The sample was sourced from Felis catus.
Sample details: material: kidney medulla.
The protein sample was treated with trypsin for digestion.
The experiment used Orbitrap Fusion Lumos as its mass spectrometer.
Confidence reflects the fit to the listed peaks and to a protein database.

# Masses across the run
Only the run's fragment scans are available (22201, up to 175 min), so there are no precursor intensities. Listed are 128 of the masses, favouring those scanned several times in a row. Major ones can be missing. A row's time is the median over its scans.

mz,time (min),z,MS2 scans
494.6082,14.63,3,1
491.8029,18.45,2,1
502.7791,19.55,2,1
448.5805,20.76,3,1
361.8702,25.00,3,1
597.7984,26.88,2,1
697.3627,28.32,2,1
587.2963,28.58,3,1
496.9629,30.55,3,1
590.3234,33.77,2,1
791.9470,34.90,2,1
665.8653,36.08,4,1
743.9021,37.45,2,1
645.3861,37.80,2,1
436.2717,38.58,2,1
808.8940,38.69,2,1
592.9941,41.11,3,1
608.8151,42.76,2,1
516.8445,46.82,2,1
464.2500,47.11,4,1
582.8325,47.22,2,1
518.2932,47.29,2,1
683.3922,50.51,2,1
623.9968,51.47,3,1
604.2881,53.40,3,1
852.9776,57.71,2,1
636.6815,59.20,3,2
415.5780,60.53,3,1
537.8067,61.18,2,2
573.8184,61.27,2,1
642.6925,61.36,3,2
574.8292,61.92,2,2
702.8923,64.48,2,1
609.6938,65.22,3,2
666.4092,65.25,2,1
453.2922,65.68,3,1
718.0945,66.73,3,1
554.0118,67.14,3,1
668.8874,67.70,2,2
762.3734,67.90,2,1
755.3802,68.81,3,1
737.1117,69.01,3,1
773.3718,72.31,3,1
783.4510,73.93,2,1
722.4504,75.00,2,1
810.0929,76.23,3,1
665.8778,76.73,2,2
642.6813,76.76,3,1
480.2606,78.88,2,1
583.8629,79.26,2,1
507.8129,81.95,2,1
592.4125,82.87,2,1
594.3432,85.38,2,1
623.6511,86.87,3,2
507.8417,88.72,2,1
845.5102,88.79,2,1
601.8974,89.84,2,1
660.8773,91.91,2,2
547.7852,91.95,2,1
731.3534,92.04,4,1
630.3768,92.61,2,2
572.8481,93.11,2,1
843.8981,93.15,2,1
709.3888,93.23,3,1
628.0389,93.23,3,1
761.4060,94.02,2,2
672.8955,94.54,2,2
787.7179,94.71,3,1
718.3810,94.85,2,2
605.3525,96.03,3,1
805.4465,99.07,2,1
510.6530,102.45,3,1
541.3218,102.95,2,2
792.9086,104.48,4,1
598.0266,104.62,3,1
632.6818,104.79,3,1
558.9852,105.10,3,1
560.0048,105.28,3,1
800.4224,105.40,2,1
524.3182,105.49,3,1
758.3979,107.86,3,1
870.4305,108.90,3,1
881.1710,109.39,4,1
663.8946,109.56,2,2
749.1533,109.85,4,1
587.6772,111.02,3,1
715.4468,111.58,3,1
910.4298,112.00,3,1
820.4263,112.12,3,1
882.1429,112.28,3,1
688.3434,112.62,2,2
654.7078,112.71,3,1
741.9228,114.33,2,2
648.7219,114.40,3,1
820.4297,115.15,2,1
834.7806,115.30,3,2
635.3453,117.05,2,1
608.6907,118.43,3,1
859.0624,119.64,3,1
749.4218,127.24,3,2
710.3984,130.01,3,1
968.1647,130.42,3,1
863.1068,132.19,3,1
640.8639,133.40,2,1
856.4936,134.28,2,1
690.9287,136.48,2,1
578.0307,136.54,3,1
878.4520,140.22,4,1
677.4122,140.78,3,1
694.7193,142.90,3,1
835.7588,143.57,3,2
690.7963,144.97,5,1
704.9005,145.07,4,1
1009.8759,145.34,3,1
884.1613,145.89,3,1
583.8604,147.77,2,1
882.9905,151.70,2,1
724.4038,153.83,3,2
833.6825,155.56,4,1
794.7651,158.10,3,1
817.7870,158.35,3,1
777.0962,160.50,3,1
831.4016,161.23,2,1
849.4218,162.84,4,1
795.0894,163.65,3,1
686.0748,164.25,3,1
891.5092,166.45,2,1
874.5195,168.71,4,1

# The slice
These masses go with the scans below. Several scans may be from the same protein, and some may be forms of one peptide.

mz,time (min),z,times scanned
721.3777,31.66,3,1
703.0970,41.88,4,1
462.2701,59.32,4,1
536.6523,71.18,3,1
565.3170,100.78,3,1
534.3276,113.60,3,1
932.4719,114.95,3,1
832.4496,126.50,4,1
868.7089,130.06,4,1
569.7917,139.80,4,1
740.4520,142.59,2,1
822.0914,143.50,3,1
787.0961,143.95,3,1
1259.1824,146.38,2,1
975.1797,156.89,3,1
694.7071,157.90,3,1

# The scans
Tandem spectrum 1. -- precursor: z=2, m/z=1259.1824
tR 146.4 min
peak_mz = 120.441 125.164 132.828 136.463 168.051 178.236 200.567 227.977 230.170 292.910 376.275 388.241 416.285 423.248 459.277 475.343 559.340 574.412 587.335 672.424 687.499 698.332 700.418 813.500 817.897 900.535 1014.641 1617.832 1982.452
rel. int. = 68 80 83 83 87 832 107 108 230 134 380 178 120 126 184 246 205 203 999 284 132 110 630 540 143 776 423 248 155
Fragment ions:
y1	376.28
y2	475.34
y3	574.41
y4	687.50
y7	1014.64
y11	1617.83
b2	388.24
b3	459.28
b4	587.34
b5	700.42
b6	813.50
b7	900.54
a4	559.34
a5	672.42
intact tag	230.17
Top hit: [TMT6plex]-GTAQILSPC[Carbamidomethyl]WC[Carbamidomethyl]PTELVVK[TMT6plex]
Confidence: 99%
From: Trans-1,2-dihydrobenzene-1,2-diol dehydrogenase (BAX, A0ABI7Y8B6)

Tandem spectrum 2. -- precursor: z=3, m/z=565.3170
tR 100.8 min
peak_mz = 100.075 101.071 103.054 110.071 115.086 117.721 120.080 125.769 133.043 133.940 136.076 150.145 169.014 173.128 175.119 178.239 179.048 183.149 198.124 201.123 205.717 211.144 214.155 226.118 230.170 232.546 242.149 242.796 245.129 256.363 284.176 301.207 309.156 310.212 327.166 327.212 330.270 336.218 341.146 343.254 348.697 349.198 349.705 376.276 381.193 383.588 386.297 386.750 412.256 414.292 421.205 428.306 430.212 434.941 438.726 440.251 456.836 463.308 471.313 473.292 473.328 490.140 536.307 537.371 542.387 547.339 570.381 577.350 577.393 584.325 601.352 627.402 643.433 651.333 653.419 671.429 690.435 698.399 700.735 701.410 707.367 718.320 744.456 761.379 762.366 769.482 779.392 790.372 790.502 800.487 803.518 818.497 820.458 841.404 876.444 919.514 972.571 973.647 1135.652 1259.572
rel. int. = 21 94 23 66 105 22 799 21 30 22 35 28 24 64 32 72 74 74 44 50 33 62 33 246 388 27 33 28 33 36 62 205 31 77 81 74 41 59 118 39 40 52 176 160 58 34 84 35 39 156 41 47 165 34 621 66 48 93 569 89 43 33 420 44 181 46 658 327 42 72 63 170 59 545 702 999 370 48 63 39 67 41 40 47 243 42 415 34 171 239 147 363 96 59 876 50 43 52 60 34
Fragment ions:
y1	179.05
y2	536.31
y3	651.33
y4	779.39
y5	876.44
y5 2+	438.73
b1	301.21
b2	414.29
b3	471.31
b4	570.38
b5	671.43
b6	818.50
y4-H2O	761.38
y4-NH3	762.37
y4-H2O 2+	381.19
y5-NH3 2+	430.21
b5-H2O	653.42
b6-H2O	800.49
a2	386.30
a4	542.39
a5	643.43
a6	790.50
VT-CO internal	173.13
PQ-CO internal	198.12
VT internal	201.12
PQ internal	226.12
FP internal	245.13
PQD internal	341.15
DK[TMT6plex] internal	473.29
QDK[TMT6plex] internal	601.35
PQDK[TMT6plex] internal	698.40
imm Q	101.07
imm F	120.08
imm C(cam)	133.04
intact tag	230.17
Top hit: [TMT6plex]-AIGVTFPQDK[TMT6plex]C[Carbamidomethyl]
Confidence: 99%
From: Trans-1,2-dihydrobenzene-1,2-diol dehydrogenase (BAX, A0ABI7Y8B6)

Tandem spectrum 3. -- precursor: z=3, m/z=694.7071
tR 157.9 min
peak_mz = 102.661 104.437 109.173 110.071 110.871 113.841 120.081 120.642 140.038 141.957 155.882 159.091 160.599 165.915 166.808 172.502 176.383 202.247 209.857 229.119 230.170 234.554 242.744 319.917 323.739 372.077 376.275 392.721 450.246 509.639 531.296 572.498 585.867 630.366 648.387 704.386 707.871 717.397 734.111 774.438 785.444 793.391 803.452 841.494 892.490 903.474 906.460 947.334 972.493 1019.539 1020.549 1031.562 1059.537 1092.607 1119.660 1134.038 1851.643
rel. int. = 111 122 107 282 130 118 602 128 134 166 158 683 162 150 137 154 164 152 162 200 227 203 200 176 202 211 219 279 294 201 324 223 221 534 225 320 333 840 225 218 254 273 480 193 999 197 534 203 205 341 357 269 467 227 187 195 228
Fragment ions:
y3	450.25
y7	892.49
y9	1092.61
b3	531.30
b4	630.37
b5	717.40
b6	903.47
b7-H2O	972.49
b8-H2O	1059.54
imm F	120.08
imm W	159.09
intact tag	230.17
Top hit: [TMT6plex]-ATEVSWSSLSELLFQR
Confidence: 90%
From: phosphatidylinositol-3,4,5-trisphosphate 5-phosphatase (INPP5D, A0ABI8A194)

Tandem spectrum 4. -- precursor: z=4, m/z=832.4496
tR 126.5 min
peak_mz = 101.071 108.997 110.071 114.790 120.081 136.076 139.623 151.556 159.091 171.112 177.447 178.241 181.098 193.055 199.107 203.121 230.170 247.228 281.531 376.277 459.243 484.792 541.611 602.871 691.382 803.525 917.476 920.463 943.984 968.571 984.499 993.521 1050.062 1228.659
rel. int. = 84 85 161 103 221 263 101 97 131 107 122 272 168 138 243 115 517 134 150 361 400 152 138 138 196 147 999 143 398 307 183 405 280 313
Fragment ions:
y1	376.28
y4	691.38
y6	917.48
y6 2+	459.24
y9	1228.66
b15 2+	943.98
b16 2+	993.52
b17 2+	1050.06
b25 3+	984.50
b2-NH3 2+	120.08
VA internal	171.11
TP-H2O internal	181.10
TP internal	199.11
imm W	159.09
intact tag	230.17
Top hit: RVATPVDWK[TMT6plex]DGDSVMVLPTIPEDEAK[TMT6plex]
Confidence: 60%
From: Peroxiredoxin-6 (PRDX6, A0ABI7WDJ7), if the peptide is right

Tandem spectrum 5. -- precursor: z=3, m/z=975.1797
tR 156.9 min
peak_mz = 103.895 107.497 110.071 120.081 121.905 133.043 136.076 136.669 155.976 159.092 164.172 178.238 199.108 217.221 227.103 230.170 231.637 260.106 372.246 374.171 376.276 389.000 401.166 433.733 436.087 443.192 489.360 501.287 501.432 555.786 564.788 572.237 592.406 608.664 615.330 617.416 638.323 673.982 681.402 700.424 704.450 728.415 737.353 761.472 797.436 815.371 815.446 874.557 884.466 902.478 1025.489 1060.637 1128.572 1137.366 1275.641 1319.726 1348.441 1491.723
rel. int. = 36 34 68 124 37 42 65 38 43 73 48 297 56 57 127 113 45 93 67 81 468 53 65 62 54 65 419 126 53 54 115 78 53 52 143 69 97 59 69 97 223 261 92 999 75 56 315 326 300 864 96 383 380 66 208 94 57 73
Fragment ions:
y1	376.28
y2	489.36
y3	617.42
y4	704.45
y5	761.47
y6	874.56
y7	1060.64
y9	1319.73
b2	372.25
b3	501.29
b5	615.33
b6	728.42
b7	815.45
b8	902.48
b10	1128.57
b11	1275.64
b13	1491.72
b7-H2O	797.44
b8-H2O	884.47
a6	700.42
PE-CO internal	199.11
PE internal	227.10
C[Carbamidomethyl]V internal	260.11
PEF internal	374.17
SSPE internal	401.17
imm F	120.08
imm C(cam)	133.04
imm W	159.09
intact tag	230.17
Top hit: [TMT6plex]-AAEGGLSSPEFSELC[Carbamidomethyl]VWLGSQIK[TMT6plex]
Confidence: 99%
From: Family with sequence similarity 98 member B (FAM98B, A0ABI7YT72)

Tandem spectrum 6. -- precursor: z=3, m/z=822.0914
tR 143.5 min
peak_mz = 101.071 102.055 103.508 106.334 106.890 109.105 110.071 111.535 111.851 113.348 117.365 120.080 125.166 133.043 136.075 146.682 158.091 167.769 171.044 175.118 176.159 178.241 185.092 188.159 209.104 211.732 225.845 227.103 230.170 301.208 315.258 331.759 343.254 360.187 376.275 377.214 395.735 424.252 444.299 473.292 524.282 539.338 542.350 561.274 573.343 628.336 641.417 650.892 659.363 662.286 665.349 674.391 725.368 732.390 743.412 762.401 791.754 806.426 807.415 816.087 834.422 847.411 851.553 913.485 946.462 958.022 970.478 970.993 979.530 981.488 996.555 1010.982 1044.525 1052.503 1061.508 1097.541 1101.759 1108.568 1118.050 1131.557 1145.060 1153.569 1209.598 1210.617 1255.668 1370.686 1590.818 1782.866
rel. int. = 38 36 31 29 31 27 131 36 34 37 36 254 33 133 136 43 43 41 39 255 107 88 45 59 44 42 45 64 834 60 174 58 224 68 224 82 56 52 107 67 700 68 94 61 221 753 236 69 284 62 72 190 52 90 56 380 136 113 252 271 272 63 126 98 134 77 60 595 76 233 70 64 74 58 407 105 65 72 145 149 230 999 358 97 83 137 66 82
Fragment ions:
y1	175.12
y3	377.21
y4	524.28
y8	1255.67
y8 2+	628.34
y9	1370.69
y13 2+	946.46
y14 2+	1010.98
y15 2+	1061.51
b1	343.25
b2	444.30
b3	573.34
b4	674.39
b5	834.42
b6	981.49
b8	1209.60
b11 2+	913.49
b12 2+	970.99
b13 2+	1044.53
y1-NH3	158.09
y3-NH3	360.19
y6-NH3	979.53
y11-NH3 2+	807.42
y15-H2O 2+	1052.50
a1	315.26
a5	806.43
p-H2O 3+	816.09
K[TMT6plex]D internal	473.29
DC[Carbamidomethyl]VK[TMT6plex] internal	732.39
imm E	102.06
imm F	120.08
imm C(cam)	133.04
intact tag	230.17
Top hit: [TMT6plex]-LTETC[Carbamidomethyl]FLDC[Carbamidomethyl]VK[TMT6plex]DFTTR
Confidence: 99%
From: Tim10-like domain-containing protein (A0ABI7XZQ9)

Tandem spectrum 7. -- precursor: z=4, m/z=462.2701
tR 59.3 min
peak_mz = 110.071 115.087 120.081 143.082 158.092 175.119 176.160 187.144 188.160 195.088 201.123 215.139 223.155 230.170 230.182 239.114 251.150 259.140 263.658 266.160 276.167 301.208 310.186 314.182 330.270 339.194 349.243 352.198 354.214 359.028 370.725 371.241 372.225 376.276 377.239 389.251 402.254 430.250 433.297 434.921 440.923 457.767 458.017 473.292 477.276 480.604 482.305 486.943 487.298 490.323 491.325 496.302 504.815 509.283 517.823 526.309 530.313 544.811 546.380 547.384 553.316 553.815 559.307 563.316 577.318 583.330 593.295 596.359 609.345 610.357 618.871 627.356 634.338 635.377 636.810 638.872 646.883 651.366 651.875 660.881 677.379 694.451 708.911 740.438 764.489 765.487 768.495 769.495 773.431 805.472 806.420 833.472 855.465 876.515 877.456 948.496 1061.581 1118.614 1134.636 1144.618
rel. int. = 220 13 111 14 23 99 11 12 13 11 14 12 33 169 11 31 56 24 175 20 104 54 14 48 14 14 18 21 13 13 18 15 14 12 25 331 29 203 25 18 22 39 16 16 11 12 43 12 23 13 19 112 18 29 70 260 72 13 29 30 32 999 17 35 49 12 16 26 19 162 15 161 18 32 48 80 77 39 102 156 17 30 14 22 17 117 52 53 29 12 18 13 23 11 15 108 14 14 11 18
Fragment ions:
y1	175.12
y2	276.17
y3	389.25
y4	526.31
y4 2+	263.66
y5	627.36
y5 2+	314.18
y6	740.44
y6 2+	370.73
y7	855.47
y9 2+	635.38
y10 2+	708.91
y11 2+	773.43
b1	301.21
b2	430.25
b3	577.32
b4	634.34
b5 2+	496.30
b6 2+	553.82
b7 2+	610.36
b8 2+	660.88
y1-NH3	158.09
y2-NH3	259.14
y3-H2O	371.24
y3-NH3	372.23
y4-NH3	509.28
y5-H2O	609.35
b3-H2O	559.31
b5-H2O 2+	487.30
b6-H2O 2+	544.81
b8-H2O 2+	651.88
a2	402.25
p-H2O 4+	457.77
p-NH3 4+	458.02
LT-CO internal	187.14
LT internal	215.14
HL-CO internal	223.16
TH internal	239.11
HL internal	251.15
LTH internal	352.20
K[TMT6plex]D internal	473.29
GK[TMT6plex]D internal	530.31
FGK[TMT6plex]D internal	677.38
imm H	110.07
imm F	120.08
intact tag	230.17
Top hit: [TMT6plex]-AEFGK[TMT6plex]DLTHLTR
Confidence: 99%
From: Trans-1,2-dihydrobenzene-1,2-diol dehydrogenase (BAX, A0ABI7Y8B6)

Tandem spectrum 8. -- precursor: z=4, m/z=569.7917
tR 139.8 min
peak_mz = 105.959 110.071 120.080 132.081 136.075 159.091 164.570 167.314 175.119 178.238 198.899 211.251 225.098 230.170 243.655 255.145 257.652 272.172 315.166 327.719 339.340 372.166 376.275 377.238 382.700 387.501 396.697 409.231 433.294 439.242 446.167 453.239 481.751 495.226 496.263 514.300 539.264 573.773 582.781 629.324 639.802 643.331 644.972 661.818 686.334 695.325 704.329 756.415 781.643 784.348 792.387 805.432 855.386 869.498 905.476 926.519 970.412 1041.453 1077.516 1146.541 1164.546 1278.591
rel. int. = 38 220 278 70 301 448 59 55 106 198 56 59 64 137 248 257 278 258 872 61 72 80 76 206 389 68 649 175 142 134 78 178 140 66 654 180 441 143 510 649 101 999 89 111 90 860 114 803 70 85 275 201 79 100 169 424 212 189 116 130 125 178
Fragment ions:
y1	175.12
y2	272.17
y3	409.23
y4	496.26
y5	643.33
y6	756.42
y7	869.50
y8	926.52
b1	377.24
b2	514.30
b2 2+	257.65
b3	629.32
b3 2+	315.17
b4	792.39
b4 2+	396.70
b5	905.48
b5 2+	453.24
b6 2+	481.75
b7	1077.52
b7 2+	539.26
b8	1164.55
b8 2+	582.78
b10 2+	704.33
y2-NH3	255.15
b8-H2O	1146.54
b8-H2O 2+	573.77
b10-H2O 2+	695.33
SH internal	225.10
FSH internal	372.17
GDSW internal	446.17
imm H	110.07
imm F	120.08
imm Y	136.08
imm W	159.09
intact tag	230.17
Top hit: [TMT6plex]-FHDYLGDSWGILFSHPR
Confidence: 99%
From: Peroxiredoxin-6 (PRDX6, A0ABI7WDJ7)

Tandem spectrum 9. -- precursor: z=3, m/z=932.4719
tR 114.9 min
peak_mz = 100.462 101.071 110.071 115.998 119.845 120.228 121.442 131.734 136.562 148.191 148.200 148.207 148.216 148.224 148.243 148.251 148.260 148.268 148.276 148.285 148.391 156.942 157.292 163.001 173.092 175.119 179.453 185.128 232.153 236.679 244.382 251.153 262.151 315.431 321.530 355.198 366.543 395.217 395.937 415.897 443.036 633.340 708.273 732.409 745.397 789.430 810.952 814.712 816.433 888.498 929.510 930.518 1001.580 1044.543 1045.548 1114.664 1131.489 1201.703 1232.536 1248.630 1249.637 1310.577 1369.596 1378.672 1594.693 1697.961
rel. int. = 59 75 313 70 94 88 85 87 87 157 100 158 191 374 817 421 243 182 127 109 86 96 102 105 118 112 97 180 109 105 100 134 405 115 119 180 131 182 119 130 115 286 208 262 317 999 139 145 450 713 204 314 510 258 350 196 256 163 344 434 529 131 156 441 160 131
Fragment ions:
y1	175.12
y2	262.15
y6	708.27
y9	1131.49
y10	1232.54
y11	1369.60
y13	1594.69
b5	633.34
b6	732.41
b7	789.43
b8	888.50
b9	1001.58
b10	1114.66
b11	1201.70
imm Q	101.07
imm H	110.07
Top hit: [TMT6plex]-SGSTAVGVLISPQHTYFINC[Carbamidomethyl]GDSR
Confidence: 99%
From: protein-serine/threonine phosphatase (RAB21, A0ABI7ZDG1)

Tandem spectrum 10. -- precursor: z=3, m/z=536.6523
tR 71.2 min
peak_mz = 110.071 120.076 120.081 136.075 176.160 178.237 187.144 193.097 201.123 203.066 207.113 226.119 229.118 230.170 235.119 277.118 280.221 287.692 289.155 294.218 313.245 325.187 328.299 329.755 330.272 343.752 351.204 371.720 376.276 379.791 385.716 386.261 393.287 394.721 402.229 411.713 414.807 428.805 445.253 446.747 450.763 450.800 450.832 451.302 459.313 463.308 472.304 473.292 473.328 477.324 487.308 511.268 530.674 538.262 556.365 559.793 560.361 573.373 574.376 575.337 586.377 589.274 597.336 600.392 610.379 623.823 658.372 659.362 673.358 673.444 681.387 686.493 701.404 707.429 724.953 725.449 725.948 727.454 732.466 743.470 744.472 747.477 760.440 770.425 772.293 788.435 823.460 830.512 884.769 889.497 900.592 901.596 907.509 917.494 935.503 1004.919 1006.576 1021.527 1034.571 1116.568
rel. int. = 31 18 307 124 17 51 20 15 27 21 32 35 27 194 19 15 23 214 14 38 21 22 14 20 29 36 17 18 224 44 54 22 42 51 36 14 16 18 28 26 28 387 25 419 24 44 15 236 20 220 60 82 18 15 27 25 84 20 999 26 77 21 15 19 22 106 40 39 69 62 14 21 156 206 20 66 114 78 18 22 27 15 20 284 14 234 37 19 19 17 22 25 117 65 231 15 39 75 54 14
Fragment ions:
y1	376.28
y2	477.32
y3	574.38
y3 2+	287.69
y4	673.44
b2	473.29
b3	586.38
b4	701.40
b4 2+	351.20
b5	788.44
b5 2+	394.72
b6	935.50
b7	1034.57
y2-H2O	459.31
y3-H2O	556.37
b5-H2O	770.43
b5-H2O 2+	385.72
b6-H2O	917.49
a1	330.27
a5	760.44
a6	907.51
a7	1006.58
DI-CO internal	201.12
DS internal	203.07
DI internal	229.12
imm F	120.08
intact tag	230.17
Top hit: K[TMT6plex]DIDSFVPTK[TMT6plex]
Confidence: 95%
From: Acetyltransferase component of pyruvate dehydrogenase complex (DLAT, A0ABI7ZC99)

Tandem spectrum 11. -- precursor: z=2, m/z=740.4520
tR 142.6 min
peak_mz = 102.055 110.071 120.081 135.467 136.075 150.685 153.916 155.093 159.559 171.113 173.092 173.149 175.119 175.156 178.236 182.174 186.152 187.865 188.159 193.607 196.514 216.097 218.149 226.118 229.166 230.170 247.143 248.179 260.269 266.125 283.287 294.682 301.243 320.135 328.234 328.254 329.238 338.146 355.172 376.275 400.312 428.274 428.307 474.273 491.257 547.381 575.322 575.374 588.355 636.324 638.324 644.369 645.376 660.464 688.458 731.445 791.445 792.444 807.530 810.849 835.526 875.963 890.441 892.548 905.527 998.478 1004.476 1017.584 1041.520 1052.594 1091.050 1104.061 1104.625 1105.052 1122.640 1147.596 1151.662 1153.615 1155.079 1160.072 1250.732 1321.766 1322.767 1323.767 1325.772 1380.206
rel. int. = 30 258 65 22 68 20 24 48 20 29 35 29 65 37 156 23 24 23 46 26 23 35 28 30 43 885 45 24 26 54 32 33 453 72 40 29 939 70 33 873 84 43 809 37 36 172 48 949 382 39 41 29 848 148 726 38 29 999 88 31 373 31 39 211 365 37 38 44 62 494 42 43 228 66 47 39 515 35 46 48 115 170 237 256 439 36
Fragment ions:
y1	376.28
y3	588.36
y4	645.38
y5	792.44
y6	905.53
y7	1052.59
y8	1151.66
b1	329.24
b2	428.31
b3	575.37
b4	688.46
b5	835.53
b6	892.55
b8	1104.63
y2-NH3	474.27
a1	301.24
a2	400.31
a3	547.38
a4	660.46
a5	807.53
p-H2O 2+	731.45
VF internal	247.14
imm F	120.08
intact tag	230.17
Top hit: [TMT6plex]-VVFIFGPDK[TMT6plex]
Confidence: 99%
From: Peroxiredoxin-6 (PRDX6, A0ABI7WDJ7)

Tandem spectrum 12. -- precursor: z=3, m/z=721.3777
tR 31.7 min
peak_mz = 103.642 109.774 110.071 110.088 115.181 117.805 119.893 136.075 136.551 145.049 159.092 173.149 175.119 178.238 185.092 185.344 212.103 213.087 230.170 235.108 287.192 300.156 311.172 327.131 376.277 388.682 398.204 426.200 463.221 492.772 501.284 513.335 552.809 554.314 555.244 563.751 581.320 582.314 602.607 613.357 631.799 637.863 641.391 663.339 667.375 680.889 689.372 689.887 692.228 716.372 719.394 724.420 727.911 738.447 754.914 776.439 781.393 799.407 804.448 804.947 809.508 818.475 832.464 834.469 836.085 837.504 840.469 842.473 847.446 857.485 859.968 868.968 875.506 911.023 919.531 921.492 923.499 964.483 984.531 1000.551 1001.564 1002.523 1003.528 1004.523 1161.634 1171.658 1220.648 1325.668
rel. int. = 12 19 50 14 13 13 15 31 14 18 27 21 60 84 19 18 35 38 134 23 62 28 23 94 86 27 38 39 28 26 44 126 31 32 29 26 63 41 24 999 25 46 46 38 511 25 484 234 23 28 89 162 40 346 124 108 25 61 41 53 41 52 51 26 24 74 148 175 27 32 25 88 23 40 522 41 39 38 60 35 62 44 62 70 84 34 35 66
Fragment ions:
y1	376.28
y2	513.34
y3	641.39
y4	738.45
y5	875.51
y7 2+	552.81
y8	1161.63
y8 2+	581.32
y9 2+	637.86
y10 2+	719.39
y11 2+	754.91
y12 2+	804.45
y13 2+	868.97
b2	213.09
b3	327.13
b4	426.20
b5	555.24
y13-H2O 2+	859.97
a2	185.09
a4	398.20
EVA internal	300.16
PNV internal	311.17
EVAY internal	463.22
imm H	110.07
imm Y	136.08
intact tag	230.17
y12 2+ isotope	804.95
Top hit: DPNVEVAYIGTQHPQHK[TMT6plex]
Confidence: 99%
From: Trans-1,2-dihydrobenzene-1,2-diol dehydrogenase (BAX, A0ABI7Y8B6)

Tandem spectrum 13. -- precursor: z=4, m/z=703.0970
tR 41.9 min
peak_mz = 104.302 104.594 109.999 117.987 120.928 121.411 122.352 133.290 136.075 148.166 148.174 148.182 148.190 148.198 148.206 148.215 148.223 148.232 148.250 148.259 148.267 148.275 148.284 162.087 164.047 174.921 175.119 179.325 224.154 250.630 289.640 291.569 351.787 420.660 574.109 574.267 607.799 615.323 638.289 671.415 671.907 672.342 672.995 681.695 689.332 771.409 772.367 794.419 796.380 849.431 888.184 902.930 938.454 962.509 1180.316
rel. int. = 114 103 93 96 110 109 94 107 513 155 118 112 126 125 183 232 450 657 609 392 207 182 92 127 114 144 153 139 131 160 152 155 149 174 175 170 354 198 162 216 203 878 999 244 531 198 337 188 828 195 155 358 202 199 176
Fragment ions:
y1	175.12
y5	615.32
y6	672.34
y7	771.41
b10 2+	607.80
b11 2+	689.33
b13 2+	796.38
b16 2+	902.93
b17 2+	938.45
y4-H2O 2+	250.63
imm Y	136.08
Top hit: TYTVRNEHVNYVDVGGAYVGPTQNR
Confidence: 90%
From: Amine oxidase (MAOA, A0ABI7VTN5)

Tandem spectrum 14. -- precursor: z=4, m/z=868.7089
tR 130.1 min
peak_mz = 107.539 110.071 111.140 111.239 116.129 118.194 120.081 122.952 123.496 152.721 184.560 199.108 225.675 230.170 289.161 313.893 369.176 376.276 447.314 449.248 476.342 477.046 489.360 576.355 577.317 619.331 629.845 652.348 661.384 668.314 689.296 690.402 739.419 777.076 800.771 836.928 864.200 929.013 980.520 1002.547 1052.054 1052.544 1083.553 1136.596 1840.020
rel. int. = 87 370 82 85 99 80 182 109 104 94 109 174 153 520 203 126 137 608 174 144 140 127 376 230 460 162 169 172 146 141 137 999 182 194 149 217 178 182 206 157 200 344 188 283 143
Fragment ions:
y1	376.28
y2	447.31
y3	576.36
y4	739.42
b3	577.32
b4	690.40
b13 2+	929.01
b14 2+	1002.55
b16 2+	1136.60
b17 3+	777.08
y7-CH4SO	980.52
b13-NH3	1840.02
p-H2O 4+	864.20
imm H	110.07
imm F	120.08
intact tag	230.17
Top hit: [TMT6plex]-EFALPPAPGK[TMT6plex]EFNFMHGVGM[Oxidation]TYEAK[TMT6plex]
Confidence: 80%
Not ruled out: [TMT6plex]-EFALPPAPGK[TMT6plex]EFNFM[Oxidation]HGVGMTYEAK[TMT6plex] (confidence 10%)
Same sequence; the site is what is uncertain.
From: Trans-1,2-dihydrobenzene-1,2-diol dehydrogenase (BAX, A0ABI7Y8B6)

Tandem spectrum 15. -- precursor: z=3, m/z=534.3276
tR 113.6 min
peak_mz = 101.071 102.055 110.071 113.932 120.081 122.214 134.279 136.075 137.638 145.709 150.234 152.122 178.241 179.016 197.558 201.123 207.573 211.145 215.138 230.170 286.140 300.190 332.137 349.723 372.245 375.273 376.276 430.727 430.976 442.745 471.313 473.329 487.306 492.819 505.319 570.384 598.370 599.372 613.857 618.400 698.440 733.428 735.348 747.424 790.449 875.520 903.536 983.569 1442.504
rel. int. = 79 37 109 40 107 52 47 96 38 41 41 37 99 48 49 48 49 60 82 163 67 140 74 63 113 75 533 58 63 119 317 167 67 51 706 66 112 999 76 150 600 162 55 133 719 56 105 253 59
Fragment ions:
y1	376.28
y2	505.32
y3	618.40
y4	733.43
y5	790.45
y6	903.54
b2	372.25
b3	471.31
b4	599.37
b5	698.44
b8	983.57
y2-H2O	487.31
LGD internal	286.14
imm Q	101.07
imm E	102.06
intact tag	230.17
Top hit: [TMT6plex]-AAVQVLGDIEK[TMT6plex]
Confidence: 99%
From: Methylmalonyl-CoA mutase, mitochondrial (MMUT, A0ABI7YG47)

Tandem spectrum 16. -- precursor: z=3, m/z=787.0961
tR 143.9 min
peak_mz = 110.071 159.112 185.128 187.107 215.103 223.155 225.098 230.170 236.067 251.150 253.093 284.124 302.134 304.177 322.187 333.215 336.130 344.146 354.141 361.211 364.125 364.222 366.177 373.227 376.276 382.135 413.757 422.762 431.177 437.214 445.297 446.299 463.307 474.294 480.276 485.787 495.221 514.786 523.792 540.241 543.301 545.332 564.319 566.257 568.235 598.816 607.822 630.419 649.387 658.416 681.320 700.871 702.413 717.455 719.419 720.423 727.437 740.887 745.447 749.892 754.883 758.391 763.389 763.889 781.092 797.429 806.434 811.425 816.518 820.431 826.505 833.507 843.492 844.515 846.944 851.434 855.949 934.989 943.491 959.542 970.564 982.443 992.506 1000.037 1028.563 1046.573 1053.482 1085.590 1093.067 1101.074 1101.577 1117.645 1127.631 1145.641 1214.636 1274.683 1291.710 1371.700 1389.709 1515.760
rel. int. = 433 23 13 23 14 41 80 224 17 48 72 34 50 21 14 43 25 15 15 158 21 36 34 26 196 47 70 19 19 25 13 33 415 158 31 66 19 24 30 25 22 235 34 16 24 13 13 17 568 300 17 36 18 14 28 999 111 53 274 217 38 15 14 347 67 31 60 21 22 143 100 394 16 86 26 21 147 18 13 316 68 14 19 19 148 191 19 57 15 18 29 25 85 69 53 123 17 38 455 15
Fragment ions:
y1	376.28
y2	463.31
y3	649.39
y4	720.42
y5	833.51
y6	970.56
y6 2+	485.79
y7	1085.59
y7 2+	543.30
y8	1214.64
y8 2+	607.82
y10 2+	700.87
y11	1515.76
y11 2+	758.39
y13 2+	851.43
y15 2+	943.49
y16 2+	1000.04
b1	361.21
b2	474.29
b3	545.33
b4	658.42
b5	745.45
b6	844.52
b7	959.54
b8	1046.57
b9	1145.64
b10	1274.68
b11	1389.71
b12 2+	763.89
b13 2+	820.43
b14 2+	855.95
b16 2+	992.51
y2-H2O	445.30
y2-H2O 2+	223.16
y4-H2O	702.41
y8-H2O 2+	598.82
y15-NH3 2+	934.99
b5-H2O	727.44
b6-H2O	826.51
b8-H2O	1028.56
b9-H2O	1127.63
b11-H2O	1371.70
b12-H2O 2+	754.88
b13-H2O 2+	811.43
b14-H2O 2+	846.94
a1	333.22
a2	446.30
a4	630.42
a5	717.46
a6	816.52
a9	1117.65
p-H2O 3+	781.09
SV-CO internal	159.11
IA internal	185.13
SV internal	187.11
VD internal	215.10
DH-CO internal	225.10
HL internal	251.15
DH internal	253.09
SVD-H2O internal	284.12
SVD internal	302.13
HLA internal	322.19
VED internal	344.15
EDH-H2O internal	364.13
DHL internal	366.18
EDH internal	382.14
DSVE internal	431.18
DHLA internal	437.21
EDHL internal	495.22
imm H	110.07
intact tag	230.17
Top hit: [TMT6plex]-MIALSVDSVEDHLAWSK[TMT6plex]
Confidence: 99%
From: Peroxiredoxin-6 (PRDX6, A0ABI7WDJ7)

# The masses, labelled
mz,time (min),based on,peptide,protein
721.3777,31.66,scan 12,DPNVEVAYIGTQHPQHK[TMT6plex],BAX
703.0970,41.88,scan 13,TYTVRNEHVNYVDVGGAYVGPTQNR,MAOA
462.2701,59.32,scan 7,[TMT6plex]-AEFGK[TMT6plex]DLTHLTR,BAX
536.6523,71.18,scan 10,K[TMT6plex]DIDSFVPTK[TMT6plex],DLAT
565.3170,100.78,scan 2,[TMT6plex]-AIGVTFPQDK[TMT6plex]C[Carbamidomethyl],BAX
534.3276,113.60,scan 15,[TMT6plex]-AAVQVLGDIEK[TMT6plex],MMUT
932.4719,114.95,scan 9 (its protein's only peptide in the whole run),[TMT6plex]-SGSTAVGVLISPQHTYFINC[Carbamidomethyl]GDSR,RAB21 (rests on one peptide)
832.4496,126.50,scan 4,RVATPVDWK[TMT6plex]DGDSVMVLPTIPEDEAK[TMT6plex] (uncertain),"PRDX6, if the peptide is right"
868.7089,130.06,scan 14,[TMT6plex]-EFALPPAPGK[TMT6plex]EFNFMHGVGM[Oxidation]TYEAK[TMT6plex] (site uncertain),BAX
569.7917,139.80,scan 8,[TMT6plex]-FHDYLGDSWGILFSHPR,PRDX6
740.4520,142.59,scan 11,[TMT6plex]-VVFIFGPDK[TMT6plex],PRDX6
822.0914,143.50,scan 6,[TMT6plex]-LTETC[Carbamidomethyl]FLDC[Carbamidomethyl]VK[TMT6plex]DFTTR,Tim10-like domain-containing protein (A0ABI7XZQ9)
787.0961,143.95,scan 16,[TMT6plex]-MIALSVDSVEDHLAWSK[TMT6plex],PRDX6
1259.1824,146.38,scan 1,[TMT6plex]-GTAQILSPC[Carbamidomethyl]WC[Carbamidomethyl]PTELVVK[TMT6plex],BAX
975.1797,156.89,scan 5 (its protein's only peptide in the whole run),[TMT6plex]-AAEGGLSSPEFSELC[Carbamidomethyl]VWLGSQIK[TMT6plex],FAM98B (rests on one peptide)
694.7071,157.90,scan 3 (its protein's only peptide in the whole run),[TMT6plex]-ATEVSWSSLSELLFQR,INPP5D (rests on one peptide)

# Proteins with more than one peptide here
- Scans 1, 2, 7, 12 and 14: 5 peptides of Trans-1,2-dihydrobenzene-1,2-diol dehydrogenase (BAX, A0ABI7Y8B6). These scans cover residues 64-80, 152-163, 245-262, 267-291 and 325-335 of its 335 residues.
- Scans 8, 11 and 16: 3 peptides of Peroxiredoxin-6 (PRDX6, A0ABI7WDJ7). These scans cover residues 25-41, 68-84 and 133-141 of its 224 residues. Scan 4 may belong here too.